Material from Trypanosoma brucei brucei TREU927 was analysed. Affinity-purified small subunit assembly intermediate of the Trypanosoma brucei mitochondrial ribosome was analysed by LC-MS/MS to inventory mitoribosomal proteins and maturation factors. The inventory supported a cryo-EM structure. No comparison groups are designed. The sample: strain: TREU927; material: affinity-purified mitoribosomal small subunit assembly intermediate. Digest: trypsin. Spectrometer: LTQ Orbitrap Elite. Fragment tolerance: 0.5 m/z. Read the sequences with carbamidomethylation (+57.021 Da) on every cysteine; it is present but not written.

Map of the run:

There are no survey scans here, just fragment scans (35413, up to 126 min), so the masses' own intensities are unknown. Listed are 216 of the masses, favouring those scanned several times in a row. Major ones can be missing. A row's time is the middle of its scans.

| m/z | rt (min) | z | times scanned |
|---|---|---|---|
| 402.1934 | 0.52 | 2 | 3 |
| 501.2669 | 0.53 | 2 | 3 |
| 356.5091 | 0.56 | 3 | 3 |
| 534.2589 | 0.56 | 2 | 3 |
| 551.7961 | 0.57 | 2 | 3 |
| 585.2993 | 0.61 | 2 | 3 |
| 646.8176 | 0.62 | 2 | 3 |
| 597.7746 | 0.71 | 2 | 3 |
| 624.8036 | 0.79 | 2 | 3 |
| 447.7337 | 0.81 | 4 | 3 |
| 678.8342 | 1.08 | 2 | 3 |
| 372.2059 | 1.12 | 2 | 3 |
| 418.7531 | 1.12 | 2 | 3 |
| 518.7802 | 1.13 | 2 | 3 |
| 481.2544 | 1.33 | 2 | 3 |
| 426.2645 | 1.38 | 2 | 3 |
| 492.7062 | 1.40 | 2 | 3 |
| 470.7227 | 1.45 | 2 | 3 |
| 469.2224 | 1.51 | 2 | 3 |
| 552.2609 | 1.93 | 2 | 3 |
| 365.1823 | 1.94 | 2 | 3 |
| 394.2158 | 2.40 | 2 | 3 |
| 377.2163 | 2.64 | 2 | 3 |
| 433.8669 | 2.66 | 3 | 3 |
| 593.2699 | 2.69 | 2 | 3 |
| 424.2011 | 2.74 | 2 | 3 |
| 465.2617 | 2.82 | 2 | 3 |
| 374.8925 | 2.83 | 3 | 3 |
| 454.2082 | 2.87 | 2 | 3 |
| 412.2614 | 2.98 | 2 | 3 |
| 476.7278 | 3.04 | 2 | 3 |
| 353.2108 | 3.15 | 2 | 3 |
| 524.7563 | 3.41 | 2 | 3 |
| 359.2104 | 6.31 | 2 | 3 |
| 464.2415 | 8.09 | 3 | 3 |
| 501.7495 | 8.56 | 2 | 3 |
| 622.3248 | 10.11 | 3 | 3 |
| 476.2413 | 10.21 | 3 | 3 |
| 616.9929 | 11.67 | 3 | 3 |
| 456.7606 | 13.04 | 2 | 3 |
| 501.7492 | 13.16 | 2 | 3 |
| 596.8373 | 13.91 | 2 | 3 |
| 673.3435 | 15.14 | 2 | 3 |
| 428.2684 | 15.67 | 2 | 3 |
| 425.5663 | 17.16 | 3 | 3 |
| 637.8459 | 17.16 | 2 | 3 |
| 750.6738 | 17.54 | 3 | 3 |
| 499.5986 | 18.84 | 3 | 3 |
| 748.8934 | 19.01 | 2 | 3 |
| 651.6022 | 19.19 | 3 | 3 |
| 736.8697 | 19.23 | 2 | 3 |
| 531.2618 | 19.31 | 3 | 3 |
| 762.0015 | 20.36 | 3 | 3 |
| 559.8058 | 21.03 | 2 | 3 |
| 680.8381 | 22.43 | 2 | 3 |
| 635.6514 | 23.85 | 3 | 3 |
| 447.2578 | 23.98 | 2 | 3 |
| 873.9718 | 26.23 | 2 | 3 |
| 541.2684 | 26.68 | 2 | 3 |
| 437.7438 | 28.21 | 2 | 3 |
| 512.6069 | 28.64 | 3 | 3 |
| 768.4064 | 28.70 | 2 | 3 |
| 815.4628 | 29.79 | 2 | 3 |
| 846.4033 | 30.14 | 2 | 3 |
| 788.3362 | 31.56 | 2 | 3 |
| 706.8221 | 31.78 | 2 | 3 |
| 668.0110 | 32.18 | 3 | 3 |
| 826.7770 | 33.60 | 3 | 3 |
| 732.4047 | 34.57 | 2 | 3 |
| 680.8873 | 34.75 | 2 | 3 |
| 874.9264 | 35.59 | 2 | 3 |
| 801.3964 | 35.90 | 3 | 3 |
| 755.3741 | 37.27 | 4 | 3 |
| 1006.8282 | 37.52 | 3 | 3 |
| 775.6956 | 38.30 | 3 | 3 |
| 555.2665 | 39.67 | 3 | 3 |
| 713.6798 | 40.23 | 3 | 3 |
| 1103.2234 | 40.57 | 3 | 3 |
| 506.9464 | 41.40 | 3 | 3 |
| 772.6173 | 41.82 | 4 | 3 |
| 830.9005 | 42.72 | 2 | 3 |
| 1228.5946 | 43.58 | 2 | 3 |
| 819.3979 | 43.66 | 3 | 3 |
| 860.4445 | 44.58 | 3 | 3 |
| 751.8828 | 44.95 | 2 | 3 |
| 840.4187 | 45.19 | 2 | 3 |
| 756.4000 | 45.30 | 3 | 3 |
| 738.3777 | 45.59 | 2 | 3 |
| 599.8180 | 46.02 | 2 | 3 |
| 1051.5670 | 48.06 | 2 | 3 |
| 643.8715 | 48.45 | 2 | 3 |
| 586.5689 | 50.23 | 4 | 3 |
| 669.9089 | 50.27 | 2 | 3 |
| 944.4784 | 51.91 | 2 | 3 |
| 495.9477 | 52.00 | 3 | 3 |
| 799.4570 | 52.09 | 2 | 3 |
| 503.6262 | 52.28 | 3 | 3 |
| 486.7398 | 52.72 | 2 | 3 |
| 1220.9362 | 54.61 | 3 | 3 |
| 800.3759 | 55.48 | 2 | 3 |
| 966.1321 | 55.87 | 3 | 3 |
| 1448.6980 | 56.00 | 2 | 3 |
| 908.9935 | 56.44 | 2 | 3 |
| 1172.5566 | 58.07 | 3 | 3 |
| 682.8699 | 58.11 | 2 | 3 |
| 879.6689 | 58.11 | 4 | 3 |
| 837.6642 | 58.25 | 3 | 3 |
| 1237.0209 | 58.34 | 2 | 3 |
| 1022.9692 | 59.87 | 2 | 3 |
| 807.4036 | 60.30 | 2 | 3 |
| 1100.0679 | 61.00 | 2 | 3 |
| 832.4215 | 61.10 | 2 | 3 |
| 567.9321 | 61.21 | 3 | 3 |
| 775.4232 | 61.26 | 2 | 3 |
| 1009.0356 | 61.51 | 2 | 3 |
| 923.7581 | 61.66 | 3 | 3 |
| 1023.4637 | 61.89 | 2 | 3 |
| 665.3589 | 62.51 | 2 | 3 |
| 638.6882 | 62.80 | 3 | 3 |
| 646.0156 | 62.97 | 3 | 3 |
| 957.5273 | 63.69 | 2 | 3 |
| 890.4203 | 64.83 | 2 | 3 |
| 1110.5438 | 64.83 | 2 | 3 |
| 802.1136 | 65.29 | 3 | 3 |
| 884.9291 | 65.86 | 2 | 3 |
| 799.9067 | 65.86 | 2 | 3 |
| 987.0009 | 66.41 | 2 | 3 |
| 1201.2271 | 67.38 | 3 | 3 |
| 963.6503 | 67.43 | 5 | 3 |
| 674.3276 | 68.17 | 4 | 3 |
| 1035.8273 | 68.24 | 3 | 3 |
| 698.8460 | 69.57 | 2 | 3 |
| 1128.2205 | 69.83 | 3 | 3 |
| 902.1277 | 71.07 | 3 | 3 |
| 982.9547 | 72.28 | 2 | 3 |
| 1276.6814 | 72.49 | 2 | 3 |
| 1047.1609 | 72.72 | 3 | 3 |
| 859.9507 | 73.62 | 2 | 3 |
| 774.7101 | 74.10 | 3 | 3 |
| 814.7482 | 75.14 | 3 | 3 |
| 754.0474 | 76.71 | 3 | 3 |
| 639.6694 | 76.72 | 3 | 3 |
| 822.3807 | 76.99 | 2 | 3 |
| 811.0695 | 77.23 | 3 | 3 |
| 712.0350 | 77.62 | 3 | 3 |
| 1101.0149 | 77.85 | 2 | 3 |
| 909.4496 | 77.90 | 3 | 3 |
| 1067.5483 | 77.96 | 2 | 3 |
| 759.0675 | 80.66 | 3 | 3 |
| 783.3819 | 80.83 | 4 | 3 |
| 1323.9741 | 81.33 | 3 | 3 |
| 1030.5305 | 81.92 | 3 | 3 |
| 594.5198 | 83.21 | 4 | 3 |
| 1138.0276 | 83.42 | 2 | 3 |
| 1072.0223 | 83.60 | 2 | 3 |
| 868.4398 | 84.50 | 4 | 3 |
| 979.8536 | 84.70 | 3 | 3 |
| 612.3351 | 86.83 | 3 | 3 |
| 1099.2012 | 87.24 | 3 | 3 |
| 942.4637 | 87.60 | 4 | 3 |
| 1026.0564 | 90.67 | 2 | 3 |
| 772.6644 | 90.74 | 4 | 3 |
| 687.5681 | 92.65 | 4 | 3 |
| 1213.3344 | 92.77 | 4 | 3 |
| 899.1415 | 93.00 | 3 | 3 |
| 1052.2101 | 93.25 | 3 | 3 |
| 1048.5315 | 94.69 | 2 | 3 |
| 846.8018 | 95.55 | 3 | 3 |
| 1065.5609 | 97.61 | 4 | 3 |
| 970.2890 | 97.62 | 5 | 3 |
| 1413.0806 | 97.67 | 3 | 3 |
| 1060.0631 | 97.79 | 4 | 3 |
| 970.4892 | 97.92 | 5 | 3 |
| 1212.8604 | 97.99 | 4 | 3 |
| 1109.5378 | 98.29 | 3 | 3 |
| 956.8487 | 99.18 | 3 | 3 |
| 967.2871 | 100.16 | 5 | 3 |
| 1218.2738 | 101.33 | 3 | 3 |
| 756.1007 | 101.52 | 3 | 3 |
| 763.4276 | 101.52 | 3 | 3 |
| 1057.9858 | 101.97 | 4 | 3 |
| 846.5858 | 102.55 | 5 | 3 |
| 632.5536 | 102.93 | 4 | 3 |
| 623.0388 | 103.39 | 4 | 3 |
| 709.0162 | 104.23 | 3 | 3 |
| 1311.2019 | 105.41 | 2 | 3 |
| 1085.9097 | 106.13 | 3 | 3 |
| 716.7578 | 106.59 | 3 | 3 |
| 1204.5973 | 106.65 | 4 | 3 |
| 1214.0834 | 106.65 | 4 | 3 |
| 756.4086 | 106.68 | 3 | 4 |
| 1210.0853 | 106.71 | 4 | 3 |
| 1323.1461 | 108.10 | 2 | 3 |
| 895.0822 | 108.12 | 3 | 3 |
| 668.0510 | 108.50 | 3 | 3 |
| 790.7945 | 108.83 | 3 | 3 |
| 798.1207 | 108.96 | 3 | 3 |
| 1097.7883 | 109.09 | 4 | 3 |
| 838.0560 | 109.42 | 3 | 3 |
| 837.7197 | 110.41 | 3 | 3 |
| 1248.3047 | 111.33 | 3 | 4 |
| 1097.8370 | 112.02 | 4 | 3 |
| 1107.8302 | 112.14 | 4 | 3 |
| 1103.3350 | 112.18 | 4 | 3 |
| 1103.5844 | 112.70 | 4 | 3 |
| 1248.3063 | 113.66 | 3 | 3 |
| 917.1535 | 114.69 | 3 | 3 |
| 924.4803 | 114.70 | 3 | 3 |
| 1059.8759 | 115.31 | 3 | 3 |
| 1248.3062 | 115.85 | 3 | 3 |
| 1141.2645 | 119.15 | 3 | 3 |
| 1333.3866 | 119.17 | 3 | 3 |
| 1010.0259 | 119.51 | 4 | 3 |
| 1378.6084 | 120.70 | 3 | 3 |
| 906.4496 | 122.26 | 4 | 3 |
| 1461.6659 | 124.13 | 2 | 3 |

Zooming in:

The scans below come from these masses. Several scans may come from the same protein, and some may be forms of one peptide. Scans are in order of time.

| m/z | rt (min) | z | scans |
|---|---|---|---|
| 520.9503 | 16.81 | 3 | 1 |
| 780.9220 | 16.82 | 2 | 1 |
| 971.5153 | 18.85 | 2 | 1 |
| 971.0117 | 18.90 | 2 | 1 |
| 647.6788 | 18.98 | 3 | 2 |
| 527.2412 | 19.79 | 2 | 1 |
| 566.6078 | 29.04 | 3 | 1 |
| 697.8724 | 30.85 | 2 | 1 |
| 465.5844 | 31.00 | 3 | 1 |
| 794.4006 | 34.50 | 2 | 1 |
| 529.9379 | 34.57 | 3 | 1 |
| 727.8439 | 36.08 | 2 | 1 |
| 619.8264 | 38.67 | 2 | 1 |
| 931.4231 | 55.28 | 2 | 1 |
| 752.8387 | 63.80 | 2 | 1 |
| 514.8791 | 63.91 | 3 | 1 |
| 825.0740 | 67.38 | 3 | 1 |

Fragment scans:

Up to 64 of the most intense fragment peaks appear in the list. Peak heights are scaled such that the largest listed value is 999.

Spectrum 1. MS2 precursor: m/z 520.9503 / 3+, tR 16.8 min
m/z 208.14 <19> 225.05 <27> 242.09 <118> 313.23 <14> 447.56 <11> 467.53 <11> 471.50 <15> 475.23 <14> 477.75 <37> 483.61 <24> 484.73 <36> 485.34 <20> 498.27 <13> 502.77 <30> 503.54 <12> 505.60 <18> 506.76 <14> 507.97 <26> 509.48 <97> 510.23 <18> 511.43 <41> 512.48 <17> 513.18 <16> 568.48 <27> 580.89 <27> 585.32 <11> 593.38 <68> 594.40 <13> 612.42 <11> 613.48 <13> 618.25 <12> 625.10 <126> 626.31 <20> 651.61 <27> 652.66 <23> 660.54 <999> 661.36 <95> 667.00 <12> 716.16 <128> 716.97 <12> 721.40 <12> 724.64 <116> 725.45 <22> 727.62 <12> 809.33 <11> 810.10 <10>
Explained peaks: 225.05 is b2-NH3, 242.09 is b2, 484.73 is b8 2+, 593.38 is y5, 594.40 is y5 iso1, 625.10 is y10 2+, 660.54 is y11 2+, 724.64 is y12 2+
Suggested sequence: LQALREEQPSVYK [near certain, 99%]
Protein: Uncharacterized protein (Tb07.28B13.610, Q57WG1)

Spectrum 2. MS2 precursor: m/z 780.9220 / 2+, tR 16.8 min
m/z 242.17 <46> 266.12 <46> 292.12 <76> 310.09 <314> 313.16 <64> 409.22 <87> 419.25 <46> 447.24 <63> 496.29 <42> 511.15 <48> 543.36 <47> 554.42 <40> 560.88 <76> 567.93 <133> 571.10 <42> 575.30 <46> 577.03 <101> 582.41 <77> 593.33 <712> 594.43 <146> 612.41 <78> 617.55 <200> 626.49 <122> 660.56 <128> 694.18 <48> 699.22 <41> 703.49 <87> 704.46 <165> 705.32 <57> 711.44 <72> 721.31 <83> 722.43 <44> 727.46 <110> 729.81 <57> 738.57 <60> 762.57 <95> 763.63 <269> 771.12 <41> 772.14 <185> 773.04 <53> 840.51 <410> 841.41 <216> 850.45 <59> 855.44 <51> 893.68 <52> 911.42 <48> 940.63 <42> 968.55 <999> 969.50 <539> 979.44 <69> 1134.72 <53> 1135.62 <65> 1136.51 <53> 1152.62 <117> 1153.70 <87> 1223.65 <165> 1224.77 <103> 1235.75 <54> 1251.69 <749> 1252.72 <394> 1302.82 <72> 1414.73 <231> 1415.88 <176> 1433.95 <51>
Same neutral mass as scan 1, in a different charge state and at about the same time. Recurring here: scan 1's b2, y5 and y11 2+.
Explained peaks: 242.17 is b2, 292.12 is y2-H2O, 310.09 is y2, 313.16 is b3, 409.22 is y3 or b4-NH3, 496.29 is y4, 554.42 is a5, 575.30 is y5-H2O, 577.03 is b10 2+, 582.41 is b5, 593.33 is y5, 594.43 is y5 iso1, 626.49 is b11 2+, 660.56 is y11 2+, 703.49 is y6-H2O, 704.46 is y6-NH3, 705.32 is y6-NH3 iso1, 711.44 is b6, 721.31 is y6, 722.43 is y6 iso1, 772.14 is p-H2O 2+, 840.51 is b7, 841.41 is b7 iso1, 850.45 is y7, 940.63 is a8, 968.55 is b8, 969.50 is b8 iso1, 979.44 is y8, 1134.72 is b10-H2O, 1152.62 is b10, 1153.70 is b10 iso1, 1223.65 is a11, 1251.69 is b11, 1252.72 is b11 iso1, 1414.73 is b12, 1415.88 is b12 iso1
Suggested sequence: LQALREEQPSVYK [near certain, 99%]
Protein: Uncharacterized protein (Tb07.28B13.610, Q57WG1)

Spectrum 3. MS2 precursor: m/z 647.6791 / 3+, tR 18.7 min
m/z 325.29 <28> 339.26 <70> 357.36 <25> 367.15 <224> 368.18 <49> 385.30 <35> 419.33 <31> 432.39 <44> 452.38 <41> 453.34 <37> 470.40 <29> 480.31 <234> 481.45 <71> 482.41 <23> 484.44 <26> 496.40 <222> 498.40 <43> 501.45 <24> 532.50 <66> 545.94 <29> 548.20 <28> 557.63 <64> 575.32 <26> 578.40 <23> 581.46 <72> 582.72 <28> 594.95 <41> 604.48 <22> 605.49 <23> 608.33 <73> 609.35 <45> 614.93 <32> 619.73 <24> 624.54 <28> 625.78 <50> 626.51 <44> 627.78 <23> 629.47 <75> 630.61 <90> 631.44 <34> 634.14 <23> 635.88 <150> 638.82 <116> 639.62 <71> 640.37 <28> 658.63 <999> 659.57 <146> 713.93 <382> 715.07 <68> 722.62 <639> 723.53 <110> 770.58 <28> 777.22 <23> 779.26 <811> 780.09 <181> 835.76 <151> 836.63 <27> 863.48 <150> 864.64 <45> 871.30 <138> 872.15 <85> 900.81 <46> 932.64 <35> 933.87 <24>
Explained peaks: 367.15 is b4-H2O, 368.18 is b4-H2O iso1, 385.30 is b4, 480.31 is b5-H2O, 481.45 is b5-H2O iso1, 496.40 is y9 2+, 498.40 is b5, 578.40 is y5, 638.82 is b12 2+, 658.63 is y12 2+, 722.62 is y13 2+, 779.26 is y14 2+, 835.76 is y15 2+, 863.48 is y8, 864.64 is y8 iso1, 871.30 is y16 2+
Suggested sequence: EAALLQPQVKPTSTACAR [near certain, 99%]
Protein: Uncharacterized protein (Tb07.28B13.610, Q57WG1)

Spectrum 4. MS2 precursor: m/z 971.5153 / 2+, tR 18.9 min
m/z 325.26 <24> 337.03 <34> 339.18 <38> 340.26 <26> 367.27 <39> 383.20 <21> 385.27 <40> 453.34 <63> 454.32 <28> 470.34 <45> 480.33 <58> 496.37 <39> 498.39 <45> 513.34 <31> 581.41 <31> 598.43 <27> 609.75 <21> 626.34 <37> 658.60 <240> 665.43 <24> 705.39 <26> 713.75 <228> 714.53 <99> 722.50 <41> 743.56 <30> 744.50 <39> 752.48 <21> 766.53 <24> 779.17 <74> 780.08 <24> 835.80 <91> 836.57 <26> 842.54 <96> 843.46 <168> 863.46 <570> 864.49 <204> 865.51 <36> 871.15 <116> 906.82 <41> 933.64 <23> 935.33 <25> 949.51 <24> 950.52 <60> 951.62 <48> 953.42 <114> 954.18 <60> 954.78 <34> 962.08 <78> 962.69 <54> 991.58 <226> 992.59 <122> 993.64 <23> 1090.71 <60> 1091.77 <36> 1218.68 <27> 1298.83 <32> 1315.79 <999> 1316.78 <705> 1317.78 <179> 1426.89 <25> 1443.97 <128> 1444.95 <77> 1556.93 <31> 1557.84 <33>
Explained peaks: 367.27 is b4-H2O, 385.27 is b4, 470.34 is a5, 480.33 is b5-H2O, 496.37 is y9 2+, 498.39 is b5, 598.43 is a6, 626.34 is b6, 658.60 is y12 2+, 665.43 is y6, 705.39 is b7-H2O, 713.75 is y13-H2O 2+, 722.50 is y13 2+, 766.53 is y7, 779.17 is y14 2+, 835.80 is y15 2+, 863.46 is y8, 864.49 is y8 iso1, 871.15 is y16 2+, 933.64 is b9-NH3, 950.52 is b9, 962.08 is p-H2O 2+, 991.58 is y9, 992.59 is y9 iso1, 1090.71 is y10, 1091.77 is y10 iso1, 1218.68 is y11, 1298.83 is y12-NH3, 1315.79 is y12, 1316.78 is y12 iso1, 1426.89 is y13-NH3, 1443.97 is y13, 1444.95 is y13 iso1, 1556.93 is y14, 1557.84 is y14 iso1
Suggested sequence: EAALLQPQVKPTSTACAR as its M+1 isotope [near certain, 99%]
Protein: Uncharacterized protein (Tb07.28B13.610, Q57WG1)

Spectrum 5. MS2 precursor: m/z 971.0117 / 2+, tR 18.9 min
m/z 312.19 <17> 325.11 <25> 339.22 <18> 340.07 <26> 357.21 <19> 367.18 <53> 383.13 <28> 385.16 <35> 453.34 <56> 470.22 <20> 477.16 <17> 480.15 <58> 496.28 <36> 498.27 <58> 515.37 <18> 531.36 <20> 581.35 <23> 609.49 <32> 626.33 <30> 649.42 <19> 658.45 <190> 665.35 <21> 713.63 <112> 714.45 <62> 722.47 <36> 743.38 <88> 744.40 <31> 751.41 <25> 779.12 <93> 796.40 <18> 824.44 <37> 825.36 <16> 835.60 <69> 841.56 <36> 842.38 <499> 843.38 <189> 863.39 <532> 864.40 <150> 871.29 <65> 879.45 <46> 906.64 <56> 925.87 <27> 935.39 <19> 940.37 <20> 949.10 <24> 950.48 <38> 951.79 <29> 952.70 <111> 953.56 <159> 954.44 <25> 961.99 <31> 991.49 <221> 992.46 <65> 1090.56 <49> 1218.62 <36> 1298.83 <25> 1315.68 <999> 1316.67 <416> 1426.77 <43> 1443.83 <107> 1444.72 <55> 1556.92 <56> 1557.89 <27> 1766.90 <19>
Same neutral mass as scan 3, at another charge and at about the same time. Recurring here: scan 3's b4, b5, y8, y9 2+, y12 2+, y13 2+, y14 2+ and y15 2+.
Explained peaks: 357.21 is a4, 367.18 is b4-H2O, 385.16 is b4, 470.22 is a5, 477.16 is y4, 480.15 is b5-H2O, 496.28 is y9 2+, 498.27 is b5, 626.33 is b6, 658.45 is y12 2+, 665.35 is y6, 713.63 is y13-H2O 2+, 722.47 is y13 2+, 779.12 is y14 2+, 835.60 is y15 2+, 863.39 is y8, 864.40 is y8 iso1, 906.64 is y17 2+, 950.48 is b9, 961.99 is p-H2O 2+, 991.49 is y9, 992.46 is y9 iso1, 1090.56 is y10, 1218.62 is y11, 1315.68 is y12, 1316.67 is y12 iso1, 1426.77 is y13-NH3, 1443.83 is y13, 1444.72 is y13 iso1, 1556.92 is y14, 1557.89 is y14 iso1, 1766.90 is b17
Suggested sequence: EAALLQPQVKPTSTACAR [near certain, 99%]
Protein: Uncharacterized protein (Tb07.28B13.610, Q57WG1)

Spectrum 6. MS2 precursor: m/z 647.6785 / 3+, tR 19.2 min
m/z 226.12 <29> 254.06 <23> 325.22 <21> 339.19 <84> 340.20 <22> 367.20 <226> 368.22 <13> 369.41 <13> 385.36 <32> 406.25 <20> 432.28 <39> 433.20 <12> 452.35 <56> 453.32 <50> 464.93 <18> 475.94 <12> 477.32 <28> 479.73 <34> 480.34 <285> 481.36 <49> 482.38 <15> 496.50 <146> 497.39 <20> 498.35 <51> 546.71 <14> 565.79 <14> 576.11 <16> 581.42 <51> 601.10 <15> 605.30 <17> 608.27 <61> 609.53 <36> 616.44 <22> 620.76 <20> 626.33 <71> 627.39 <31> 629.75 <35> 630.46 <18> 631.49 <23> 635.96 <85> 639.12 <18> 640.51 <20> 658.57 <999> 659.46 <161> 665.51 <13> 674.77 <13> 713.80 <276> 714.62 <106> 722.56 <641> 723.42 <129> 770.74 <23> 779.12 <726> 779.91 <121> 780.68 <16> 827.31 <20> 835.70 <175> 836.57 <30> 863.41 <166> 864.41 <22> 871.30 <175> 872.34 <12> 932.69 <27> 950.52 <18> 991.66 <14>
The same precursor as scan 3 and at about the same time. The peaks in common include that scan's b5, y8, y9 2+, y12 2+, y13 2+, y14 2+, y15 2+ and y16 2+.
Explained peaks: 254.06 is b3-H2O, 367.20 is b4-H2O, 368.22 is b4-H2O iso1, 385.36 is b4, 432.28 is y8 2+, 477.32 is y4, 480.34 is b5-H2O, 481.36 is b5-H2O iso1, 496.50 is y9 2+, 498.35 is b5, 608.27 is b6-H2O, 626.33 is b6, 627.39 is b6 iso1, 658.57 is y12 2+, 713.80 is y13-H2O 2+ or y13-NH3 2+, 722.56 is y13 2+, 779.12 is y14 2+, 835.70 is y15 2+, 863.41 is y8, 864.41 is y8 iso1, 871.30 is y16 2+
Suggested sequence: EAALLQPQVKPTSTACAR [near certain, 99%]
Protein: Uncharacterized protein (Tb07.28B13.610, Q57WG1)

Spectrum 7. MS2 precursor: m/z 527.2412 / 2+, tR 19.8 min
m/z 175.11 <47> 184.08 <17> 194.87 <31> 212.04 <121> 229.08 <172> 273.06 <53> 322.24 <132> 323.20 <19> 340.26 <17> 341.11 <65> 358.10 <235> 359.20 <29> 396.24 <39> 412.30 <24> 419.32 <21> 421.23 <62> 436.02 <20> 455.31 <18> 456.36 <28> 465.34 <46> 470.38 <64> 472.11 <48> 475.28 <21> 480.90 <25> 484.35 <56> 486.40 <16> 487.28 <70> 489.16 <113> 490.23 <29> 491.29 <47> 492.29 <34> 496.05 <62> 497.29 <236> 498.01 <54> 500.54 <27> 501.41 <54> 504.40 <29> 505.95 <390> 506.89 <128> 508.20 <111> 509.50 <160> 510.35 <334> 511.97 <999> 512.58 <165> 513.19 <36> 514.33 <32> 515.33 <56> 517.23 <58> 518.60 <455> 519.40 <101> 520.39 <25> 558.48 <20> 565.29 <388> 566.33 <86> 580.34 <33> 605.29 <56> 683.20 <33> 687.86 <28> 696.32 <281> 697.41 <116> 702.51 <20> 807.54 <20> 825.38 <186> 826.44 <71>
Explained peaks: 175.11 is y1, 212.04 is b2-NH3, 229.08 is b2, 322.24 is y2, 341.11 is b3-NH3, 358.10 is b3, 359.20 is b3 iso1, 421.23 is y3, 472.11 is b4-NH3, 489.16 is b4, 491.29 is y4-NH3, 508.20 is y4, 518.60 is p-H2O 2+, 565.29 is y5, 566.33 is y5 iso1, 696.32 is y6, 697.41 is y6 iso1, 825.38 is y7, 826.44 is y7 iso1
Suggested sequence: NNEMGSVFR [near certain, 99%]
Protein: Uncharacterized protein (Tb07.28B13.610, Q57WG1)

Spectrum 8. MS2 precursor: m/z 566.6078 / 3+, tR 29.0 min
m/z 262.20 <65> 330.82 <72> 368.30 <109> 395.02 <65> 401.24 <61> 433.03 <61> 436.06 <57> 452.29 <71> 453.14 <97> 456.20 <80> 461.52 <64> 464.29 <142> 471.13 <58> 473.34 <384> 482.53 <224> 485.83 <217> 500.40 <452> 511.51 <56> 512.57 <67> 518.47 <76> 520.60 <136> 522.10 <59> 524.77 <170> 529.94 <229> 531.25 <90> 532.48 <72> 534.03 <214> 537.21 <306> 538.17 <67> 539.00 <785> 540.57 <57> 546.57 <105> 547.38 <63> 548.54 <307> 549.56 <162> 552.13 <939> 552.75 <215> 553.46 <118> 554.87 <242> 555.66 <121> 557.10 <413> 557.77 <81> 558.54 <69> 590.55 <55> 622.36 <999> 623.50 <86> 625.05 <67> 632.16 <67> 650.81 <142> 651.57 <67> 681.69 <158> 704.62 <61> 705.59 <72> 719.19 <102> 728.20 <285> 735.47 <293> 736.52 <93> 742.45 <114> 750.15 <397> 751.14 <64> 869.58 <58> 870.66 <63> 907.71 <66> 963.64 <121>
Explained peaks: 368.30 is y6 2+, 433.03 is b8 2+, 461.52 is y8 2+, 473.34 is b9-H2O 2+, 482.53 is b9 2+, 529.94 is b10-H2O 2+, 539.00 is b10 2+, 622.36 is y5, 623.50 is y5 iso1, 632.16 is b12 2+, 719.19 is y13-H2O 2+, 728.20 is y13 2+, 735.47 is y6, 736.52 is y6 iso1, 963.64 is b9
Suggested sequence: SRFEGSLSVLGECEK [likely, 80%]
Protein: Uncharacterized protein (Tb07.28B13.610, Q57WG1), if the peptide is right

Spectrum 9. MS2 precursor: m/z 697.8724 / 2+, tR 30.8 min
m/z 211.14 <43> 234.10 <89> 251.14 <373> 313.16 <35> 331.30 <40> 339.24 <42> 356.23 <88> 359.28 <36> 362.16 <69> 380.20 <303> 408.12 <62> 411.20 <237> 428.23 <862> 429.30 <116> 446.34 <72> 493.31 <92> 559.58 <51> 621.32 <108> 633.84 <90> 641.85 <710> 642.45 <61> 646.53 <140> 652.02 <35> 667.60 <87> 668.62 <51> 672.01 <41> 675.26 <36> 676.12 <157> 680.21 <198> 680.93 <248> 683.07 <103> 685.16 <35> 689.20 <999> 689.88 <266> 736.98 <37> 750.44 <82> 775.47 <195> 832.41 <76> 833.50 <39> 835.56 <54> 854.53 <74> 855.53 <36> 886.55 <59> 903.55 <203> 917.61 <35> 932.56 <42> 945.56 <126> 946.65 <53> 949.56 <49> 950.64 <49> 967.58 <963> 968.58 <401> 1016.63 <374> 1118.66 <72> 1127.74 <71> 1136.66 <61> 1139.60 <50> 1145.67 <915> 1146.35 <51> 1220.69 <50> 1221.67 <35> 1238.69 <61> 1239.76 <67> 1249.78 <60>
Explained peaks: 313.16 is b3, 411.20 is b4-NH3, 428.23 is b4, 429.30 is b4 iso1, 689.20 is p-H2O 2+, 832.41 is b8, 833.50 is b8 iso1, 854.53 is y8, 855.53 is y8 iso1, 917.61 is a9, 945.56 is b9, 946.65 is b9 iso1, 949.56 is y9-H2O, 967.58 is y9, 968.58 is y9 iso1, 1139.60 is y11, 1238.69 is y12
Suggested sequence: RVGDLGSFISTSR [near certain, 99%]
Protein: Uncharacterized protein (Tb07.28B13.610, Q57WG1)

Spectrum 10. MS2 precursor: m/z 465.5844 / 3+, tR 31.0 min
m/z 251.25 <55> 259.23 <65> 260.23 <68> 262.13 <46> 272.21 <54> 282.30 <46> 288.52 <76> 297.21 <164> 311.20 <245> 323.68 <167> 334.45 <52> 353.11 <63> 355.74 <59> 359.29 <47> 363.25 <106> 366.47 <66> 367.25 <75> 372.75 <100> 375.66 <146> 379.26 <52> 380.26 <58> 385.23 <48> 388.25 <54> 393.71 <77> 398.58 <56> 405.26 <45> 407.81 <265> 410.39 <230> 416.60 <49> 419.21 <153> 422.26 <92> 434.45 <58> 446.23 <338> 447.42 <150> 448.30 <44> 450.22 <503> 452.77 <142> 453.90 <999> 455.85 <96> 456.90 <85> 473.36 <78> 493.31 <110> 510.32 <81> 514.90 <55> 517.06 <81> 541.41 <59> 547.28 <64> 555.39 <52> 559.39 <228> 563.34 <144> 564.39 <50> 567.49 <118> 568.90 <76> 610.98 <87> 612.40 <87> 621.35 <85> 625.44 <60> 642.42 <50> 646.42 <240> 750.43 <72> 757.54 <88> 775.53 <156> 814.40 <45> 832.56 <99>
Explained peaks: 262.13 is y2, 355.74 is y6 2+, 363.25 is y3, 450.22 is y4, 473.36 is b9 2+, 517.06 is b10 2+, 541.41 is b5, 563.34 is y5, 564.39 is y5 iso1, 567.49 is b11 2+, 610.98 is b12 2+ or y12-H2O 2+, 832.56 is b8
Suggested sequence: RVGDLGSFISTSR [near certain, 99%]
Protein: Uncharacterized protein (Tb07.28B13.610, Q57WG1)

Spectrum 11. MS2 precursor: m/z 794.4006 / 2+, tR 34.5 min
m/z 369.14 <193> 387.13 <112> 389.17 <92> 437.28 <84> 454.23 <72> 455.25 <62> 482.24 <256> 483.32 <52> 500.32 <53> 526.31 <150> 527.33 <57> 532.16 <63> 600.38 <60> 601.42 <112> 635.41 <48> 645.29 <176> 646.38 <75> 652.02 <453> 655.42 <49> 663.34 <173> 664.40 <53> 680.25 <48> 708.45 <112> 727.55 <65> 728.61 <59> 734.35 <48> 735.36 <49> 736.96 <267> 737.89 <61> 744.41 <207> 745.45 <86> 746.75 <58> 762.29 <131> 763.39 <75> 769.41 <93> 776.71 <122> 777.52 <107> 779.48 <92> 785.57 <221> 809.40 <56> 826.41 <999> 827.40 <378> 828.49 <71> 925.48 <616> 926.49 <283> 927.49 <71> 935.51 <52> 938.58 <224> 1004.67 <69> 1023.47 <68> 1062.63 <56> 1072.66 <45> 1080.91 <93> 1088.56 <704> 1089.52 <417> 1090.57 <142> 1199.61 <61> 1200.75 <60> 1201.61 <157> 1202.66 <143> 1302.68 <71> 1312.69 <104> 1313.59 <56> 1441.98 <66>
Explained peaks: 369.14 is b4-H2O, 387.13 is b4, 389.17 is y3, 454.23 is y8-H2O 2+, 482.24 is b5-H2O, 483.32 is b5-H2O iso1, 500.32 is b5, 526.31 is y4, 527.33 is y4 iso1, 601.42 is y10 2+, 635.41 is a6, 645.29 is b6-H2O, 646.38 is b6-H2O iso1, 652.02 is y11 2+, 655.42 is y5, 663.34 is b6, 664.40 is b6 iso1, 708.45 is y12 2+, 734.35 is a7, 736.96 is y13 2+, 744.41 is b7-H2O, 745.45 is b7-H2O iso1, 762.29 is b7, 763.39 is b7 iso1, 769.41 is y6, 785.57 is p-H2O 2+, 809.40 is y7-NH3, 826.41 is y7, 827.40 is y7 iso1, 925.48 is y8, 926.49 is y8 iso1, 1062.63 is b10, 1088.56 is y9, 1089.52 is y9 iso1, 1199.61 is b11, 1201.61 is y10, 1202.66 is y10 iso1, 1302.68 is y11, 1312.69 is b12, 1313.59 is b12 iso1
Suggested sequence: DGLTLYVGNEHLEK [near certain, 99%]
Protein: Uncharacterized protein (Tb07.28B13.610, Q57WG1)

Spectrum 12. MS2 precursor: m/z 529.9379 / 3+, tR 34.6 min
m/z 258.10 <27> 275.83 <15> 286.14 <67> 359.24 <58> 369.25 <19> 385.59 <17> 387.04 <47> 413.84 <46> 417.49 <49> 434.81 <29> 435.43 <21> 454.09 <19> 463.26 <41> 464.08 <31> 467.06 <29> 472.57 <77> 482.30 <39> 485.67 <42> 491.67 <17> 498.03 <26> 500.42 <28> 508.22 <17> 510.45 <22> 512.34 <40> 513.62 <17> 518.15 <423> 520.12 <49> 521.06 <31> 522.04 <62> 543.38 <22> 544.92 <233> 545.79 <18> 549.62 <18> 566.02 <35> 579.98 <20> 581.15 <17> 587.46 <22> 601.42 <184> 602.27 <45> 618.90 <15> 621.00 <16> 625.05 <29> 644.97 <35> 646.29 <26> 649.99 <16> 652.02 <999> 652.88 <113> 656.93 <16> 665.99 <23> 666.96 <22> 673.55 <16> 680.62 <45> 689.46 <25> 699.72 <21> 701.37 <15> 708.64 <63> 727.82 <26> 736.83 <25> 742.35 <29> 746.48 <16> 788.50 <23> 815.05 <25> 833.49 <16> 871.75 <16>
The same neutral mass as scan 11, at another charge and at about the same time. Recurring here: that scan's b4, b5, y10 2+ and y11 2+.
Explained peaks: 286.14 is b3, 387.04 is b4, 413.84 is y7 2+, 463.26 is y8 2+, 482.30 is b5-H2O, 500.42 is b5, 544.92 is y9 2+, 601.42 is y10 2+, 652.02 is y11 2+
Suggested sequence: DGLTLYVGNEHLEK [near certain, 99%]
Protein: Uncharacterized protein (Tb07.28B13.610, Q57WG1)

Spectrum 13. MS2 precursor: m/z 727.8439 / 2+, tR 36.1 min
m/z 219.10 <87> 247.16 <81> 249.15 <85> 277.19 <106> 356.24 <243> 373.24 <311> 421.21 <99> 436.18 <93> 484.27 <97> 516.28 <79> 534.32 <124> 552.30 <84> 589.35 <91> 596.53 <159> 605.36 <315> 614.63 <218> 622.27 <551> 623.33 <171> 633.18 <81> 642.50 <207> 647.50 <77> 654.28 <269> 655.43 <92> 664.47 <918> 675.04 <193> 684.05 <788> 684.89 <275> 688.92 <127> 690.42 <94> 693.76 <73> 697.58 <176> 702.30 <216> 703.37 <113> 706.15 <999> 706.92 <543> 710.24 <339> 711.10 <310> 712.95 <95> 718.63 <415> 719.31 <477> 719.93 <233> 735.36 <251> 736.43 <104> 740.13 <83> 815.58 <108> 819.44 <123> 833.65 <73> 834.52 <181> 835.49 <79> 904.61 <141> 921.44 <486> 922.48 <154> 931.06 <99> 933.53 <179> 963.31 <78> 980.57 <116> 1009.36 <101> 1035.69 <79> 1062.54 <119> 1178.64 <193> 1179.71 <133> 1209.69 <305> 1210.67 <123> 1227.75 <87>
Explained peaks: 249.15 is a2, 277.19 is b2, 421.21 is b4, 436.18 is y3, 516.28 is b5-H2O, 534.32 is b5, 622.27 is y5, 623.33 is y5 iso1, 654.28 is y12 2+, 702.30 is b7-H2O, 703.37 is b7-H2O iso1, 718.63 is p-H2O 2+, 735.36 is y6, 736.43 is y6 iso1, 833.65 is b8, 834.52 is y7, 835.49 is y7 iso1, 921.44 is y8, 922.48 is y8 iso1, 1178.64 is y11, 1179.71 is y11 iso1
Suggested sequence: FEGSLSVLGECEK [near certain, 99%]
Protein: Uncharacterized protein (Tb07.28B13.610, Q57WG1)

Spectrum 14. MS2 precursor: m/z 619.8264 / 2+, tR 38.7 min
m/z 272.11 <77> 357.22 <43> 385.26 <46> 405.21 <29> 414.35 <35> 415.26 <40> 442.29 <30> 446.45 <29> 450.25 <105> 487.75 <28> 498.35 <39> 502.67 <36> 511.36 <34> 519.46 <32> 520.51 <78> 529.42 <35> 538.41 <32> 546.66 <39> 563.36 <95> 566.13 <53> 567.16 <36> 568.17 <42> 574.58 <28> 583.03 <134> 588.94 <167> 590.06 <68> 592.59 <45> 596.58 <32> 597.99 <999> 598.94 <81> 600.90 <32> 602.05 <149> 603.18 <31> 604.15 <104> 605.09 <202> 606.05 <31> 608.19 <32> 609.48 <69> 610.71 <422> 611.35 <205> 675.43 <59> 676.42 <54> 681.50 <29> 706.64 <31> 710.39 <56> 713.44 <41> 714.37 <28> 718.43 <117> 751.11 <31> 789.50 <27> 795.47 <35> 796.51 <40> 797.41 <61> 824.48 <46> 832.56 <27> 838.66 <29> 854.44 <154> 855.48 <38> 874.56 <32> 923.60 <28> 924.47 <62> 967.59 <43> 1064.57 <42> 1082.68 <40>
Against scan 9, this peptide measures about 156.09 Da lighter. The peaks in common include that scan's y8 and y9. Shifted by that mass: scan 9's b4 to 272.11 (b3 here), b9 to 789.50 (b8 here).
Explained peaks: 272.11 is b3, 357.22 is a4, 385.26 is b4, 442.29 is b5, 450.25 is y4, 529.42 is b6, 563.36 is y5, 610.71 is p-H2O 2+, 710.39 is y6, 789.50 is b8, 797.41 is y7, 854.44 is y8, 855.48 is y8 iso1, 967.59 is y9
Suggested sequence: VGDLGSFISTSR [very likely, 90%]
Protein: Uncharacterized protein (Tb07.28B13.610, Q57WG1)

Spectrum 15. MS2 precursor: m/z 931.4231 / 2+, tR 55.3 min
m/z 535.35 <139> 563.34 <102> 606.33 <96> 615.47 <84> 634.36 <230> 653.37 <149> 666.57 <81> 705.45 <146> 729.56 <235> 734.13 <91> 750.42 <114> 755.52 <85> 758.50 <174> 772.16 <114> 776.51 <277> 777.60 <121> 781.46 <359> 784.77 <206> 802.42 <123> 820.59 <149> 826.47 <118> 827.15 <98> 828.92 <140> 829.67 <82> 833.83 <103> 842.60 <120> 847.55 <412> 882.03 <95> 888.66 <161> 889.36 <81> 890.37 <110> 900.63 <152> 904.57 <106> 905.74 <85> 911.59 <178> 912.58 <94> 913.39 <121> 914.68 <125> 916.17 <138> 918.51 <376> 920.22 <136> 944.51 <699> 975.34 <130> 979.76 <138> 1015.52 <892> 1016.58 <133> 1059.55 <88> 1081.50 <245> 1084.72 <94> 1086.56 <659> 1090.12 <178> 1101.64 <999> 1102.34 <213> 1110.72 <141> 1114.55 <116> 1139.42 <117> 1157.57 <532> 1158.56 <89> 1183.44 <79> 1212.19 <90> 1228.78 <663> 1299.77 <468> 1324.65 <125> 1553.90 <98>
Explained peaks: 535.35 is a5, 563.34 is b5, 634.36 is b6, 653.37 is y5, 705.45 is b7, 758.50 is b8-H2O, 772.16 is y14 2+, 776.51 is b8, 777.60 is b8 iso1, 781.46 is y6, 847.55 is b9, 918.51 is b10, 944.51 is y7, 1015.52 is y8, 1016.58 is y8 iso1, 1081.50 is b11, 1086.56 is y9, 1157.57 is y10, 1158.56 is y10 iso1, 1228.78 is y11, 1299.77 is y12, 1324.65 is b13
Suggested sequence: GYVGWAAAAAYQDDFEK [near certain, 99%]
Protein: Uncharacterized protein (Tb07.28B13.610, Q57WG1)

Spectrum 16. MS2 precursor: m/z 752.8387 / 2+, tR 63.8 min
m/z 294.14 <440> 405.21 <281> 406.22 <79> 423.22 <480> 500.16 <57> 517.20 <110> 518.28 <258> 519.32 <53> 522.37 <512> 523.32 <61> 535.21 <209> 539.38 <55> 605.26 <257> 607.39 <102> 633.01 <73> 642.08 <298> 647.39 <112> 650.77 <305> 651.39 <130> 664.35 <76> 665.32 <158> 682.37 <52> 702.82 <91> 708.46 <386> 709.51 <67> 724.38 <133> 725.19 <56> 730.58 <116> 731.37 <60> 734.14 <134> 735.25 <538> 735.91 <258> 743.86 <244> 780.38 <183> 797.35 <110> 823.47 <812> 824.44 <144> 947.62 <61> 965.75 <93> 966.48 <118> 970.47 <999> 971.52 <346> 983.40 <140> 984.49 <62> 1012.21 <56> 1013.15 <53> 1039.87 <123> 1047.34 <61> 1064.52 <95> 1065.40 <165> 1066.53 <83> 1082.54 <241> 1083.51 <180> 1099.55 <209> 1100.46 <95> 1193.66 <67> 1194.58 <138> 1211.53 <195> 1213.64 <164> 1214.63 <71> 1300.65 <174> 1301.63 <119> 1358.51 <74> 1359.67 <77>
Explained peaks: 294.14 is y2, 405.21 is y3-H2O, 423.22 is y3, 517.20 is b5-H2O, 518.28 is b5-NH3, 519.32 is b5-NH3 iso1, 522.37 is y4, 523.32 is y4 iso1, 535.21 is b5, 607.39 is y9 2+, 650.77 is y10 2+, 664.35 is b6-H2O, 665.32 is b6-NH3, 682.37 is b6, 708.46 is y5, 709.51 is y5 iso1, 724.38 is y11 2+, 743.86 is p-H2O 2+, 780.38 is b7-NH3, 797.35 is b7, 823.47 is y6, 824.44 is y6 iso1, 966.48 is b8-NH3, 970.47 is y7, 971.52 is y7 iso1, 983.40 is b8, 984.49 is b8 iso1, 1064.52 is b9-H2O, 1065.40 is b9-NH3, 1066.53 is b9-NH3 iso1, 1082.54 is b9, 1083.51 is b9 iso1, 1099.55 is y8, 1100.46 is y8 iso1, 1193.66 is b10-H2O, 1194.58 is b10-NH3, 1211.53 is b10, 1213.64 is y9, 1214.63 is y9 iso1, 1300.65 is y10, 1301.63 is y10 iso1, 1358.51 is b11, 1359.67 is b11 iso1
Suggested sequence: GFSNEFDWVEFK [near certain, 99%]
Protein: Uncharacterized protein (Tb07.28B13.610, Q57WG1)

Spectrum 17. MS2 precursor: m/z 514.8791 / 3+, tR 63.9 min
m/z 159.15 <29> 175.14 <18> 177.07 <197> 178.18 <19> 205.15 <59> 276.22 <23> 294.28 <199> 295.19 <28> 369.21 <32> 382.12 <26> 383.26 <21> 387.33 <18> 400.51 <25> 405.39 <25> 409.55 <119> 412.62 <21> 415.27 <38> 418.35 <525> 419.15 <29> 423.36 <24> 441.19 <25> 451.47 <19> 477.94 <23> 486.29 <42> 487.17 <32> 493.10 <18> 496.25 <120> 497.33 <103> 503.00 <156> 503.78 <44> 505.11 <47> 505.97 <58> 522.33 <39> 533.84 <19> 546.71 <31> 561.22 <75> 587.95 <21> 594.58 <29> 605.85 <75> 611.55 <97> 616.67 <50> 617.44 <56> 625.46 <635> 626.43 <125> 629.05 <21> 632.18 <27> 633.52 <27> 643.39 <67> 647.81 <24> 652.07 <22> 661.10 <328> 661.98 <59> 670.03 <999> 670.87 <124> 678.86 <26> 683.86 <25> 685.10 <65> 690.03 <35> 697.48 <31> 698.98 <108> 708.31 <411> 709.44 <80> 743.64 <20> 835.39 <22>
Relative to scan 16, the neutral mass is about 37.95 Da heavier. The peaks in common include scan 16's y2, y3, y4 and y5. Moved by the same mass, divided by the ion's charge: scan 16's b7 to 835.39, y10 2+ to 670.03.
Explained peaks: 159.15 is Imm-W, 177.07 is a2, 205.15 is b2, 294.28 is y2, 418.35 is b7 2+, 423.36 is y3, 522.33 is y4, 625.46 is b10 2+, 661.10 is y10-H2O 2+, 670.03 is y10 2+, 698.98 is b11 2+, 708.31 is y5, 709.44 is y5 iso1, 835.39 is b7
Suggested sequence: GFSNEFDWVEFK and a calcium ion in place of two protons (+37.947 Da), position not fixed by the fragments [very likely, 90%]
Protein: Uncharacterized protein (Tb07.28B13.610, Q57WG1)

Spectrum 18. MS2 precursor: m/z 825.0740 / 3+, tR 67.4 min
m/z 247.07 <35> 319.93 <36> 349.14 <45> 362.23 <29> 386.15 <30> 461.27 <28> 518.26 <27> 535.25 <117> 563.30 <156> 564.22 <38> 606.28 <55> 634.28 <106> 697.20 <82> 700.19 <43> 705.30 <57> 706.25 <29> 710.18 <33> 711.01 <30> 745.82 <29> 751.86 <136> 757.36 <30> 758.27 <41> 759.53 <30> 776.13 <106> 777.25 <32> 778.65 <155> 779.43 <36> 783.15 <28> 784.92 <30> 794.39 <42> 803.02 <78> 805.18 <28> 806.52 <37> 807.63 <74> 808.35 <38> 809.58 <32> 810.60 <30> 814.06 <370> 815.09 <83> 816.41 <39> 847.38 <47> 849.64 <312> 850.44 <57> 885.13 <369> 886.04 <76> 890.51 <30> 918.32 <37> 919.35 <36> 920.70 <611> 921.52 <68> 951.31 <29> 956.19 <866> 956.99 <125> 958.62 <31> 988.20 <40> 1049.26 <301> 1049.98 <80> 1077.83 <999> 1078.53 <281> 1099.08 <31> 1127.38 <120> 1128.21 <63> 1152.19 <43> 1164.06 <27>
Relative to scan 15, the neutral mass is about 611.37 Da heavier. Shared peaks include that scan's b5, b6, b7, b8, b9 and b10. Shifted by that mass, divided by the ion's charge: scan 15's y14 2+ to 1077.83 (y20 2+ here).
Explained peaks: 535.25 is a5, 563.30 is b5, 564.22 is b5 iso1, 634.28 is b6, 697.20 is y12 2+, 705.30 is b7, 706.25 is b7 iso1, 751.86 is y21 3+, 776.13 is b8, 777.25 is b8 iso1, 778.65 is y13 2+, 814.06 is y14 2+, 847.38 is b9, 849.64 is y15 2+, 885.13 is y16 2+, 918.32 is b10, 920.70 is y17 2+, 956.19 is y18 2+, 1049.26 is y19 2+, 1077.83 is y20 2+, 1127.38 is y21 2+, 1164.06 is b22 2+
Suggested sequence: GYVGWAAAAAYQDDFEKAEAIVK [near certain, 99%]
Protein: Uncharacterized protein (Tb07.28B13.610, Q57WG1)

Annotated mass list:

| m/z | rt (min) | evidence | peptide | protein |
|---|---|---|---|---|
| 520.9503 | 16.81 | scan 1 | LQALREEQPSVYK | Tb07.28B13.610 |
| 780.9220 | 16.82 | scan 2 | LQALREEQPSVYK | Tb07.28B13.610 |
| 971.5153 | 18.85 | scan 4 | EAALLQPQVKPTSTACAR as its M+1 isotope | Tb07.28B13.610 |
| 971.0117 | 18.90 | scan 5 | EAALLQPQVKPTSTACAR | Tb07.28B13.610 |
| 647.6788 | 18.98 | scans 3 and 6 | EAALLQPQVKPTSTACAR | Tb07.28B13.610 |
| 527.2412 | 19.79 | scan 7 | NNEMGSVFR | Tb07.28B13.610 |
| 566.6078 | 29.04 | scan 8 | SRFEGSLSVLGECEK (uncertain) | Tb07.28B13.610, if the peptide is right |
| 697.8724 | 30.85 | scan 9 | RVGDLGSFISTSR | Tb07.28B13.610 |
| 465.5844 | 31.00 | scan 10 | RVGDLGSFISTSR | Tb07.28B13.610 |
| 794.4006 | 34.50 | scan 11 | DGLTLYVGNEHLEK | Tb07.28B13.610 |
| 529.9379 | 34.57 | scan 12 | DGLTLYVGNEHLEK | Tb07.28B13.610 |
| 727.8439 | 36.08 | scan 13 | FEGSLSVLGECEK | Tb07.28B13.610 |
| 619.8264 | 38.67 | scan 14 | VGDLGSFISTSR | Tb07.28B13.610 |
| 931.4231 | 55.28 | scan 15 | GYVGWAAAAAYQDDFEK | Tb07.28B13.610 |
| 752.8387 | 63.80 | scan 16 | GFSNEFDWVEFK | Tb07.28B13.610 |
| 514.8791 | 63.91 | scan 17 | GFSNEFDWVEFK + a calcium ion in place of two protons (+37.947 Da) (site open) | Tb07.28B13.610 |
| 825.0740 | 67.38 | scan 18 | GYVGWAAAAAYQDDFEKAEAIVK | Tb07.28B13.610 |

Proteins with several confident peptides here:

- Scans 1, 2, 3, 4, 5, 6, 7, 9, 10, 11, 12, 13, 14, 15, 16, 17 and 18: 10 peptides of Uncharacterized protein (Tb07.28B13.610, Q57WG1). These scans cover residues 191-203, 301-355, 360-372, 400-411 and 423-444 of its 449 residues. Scan 8 may belong here too.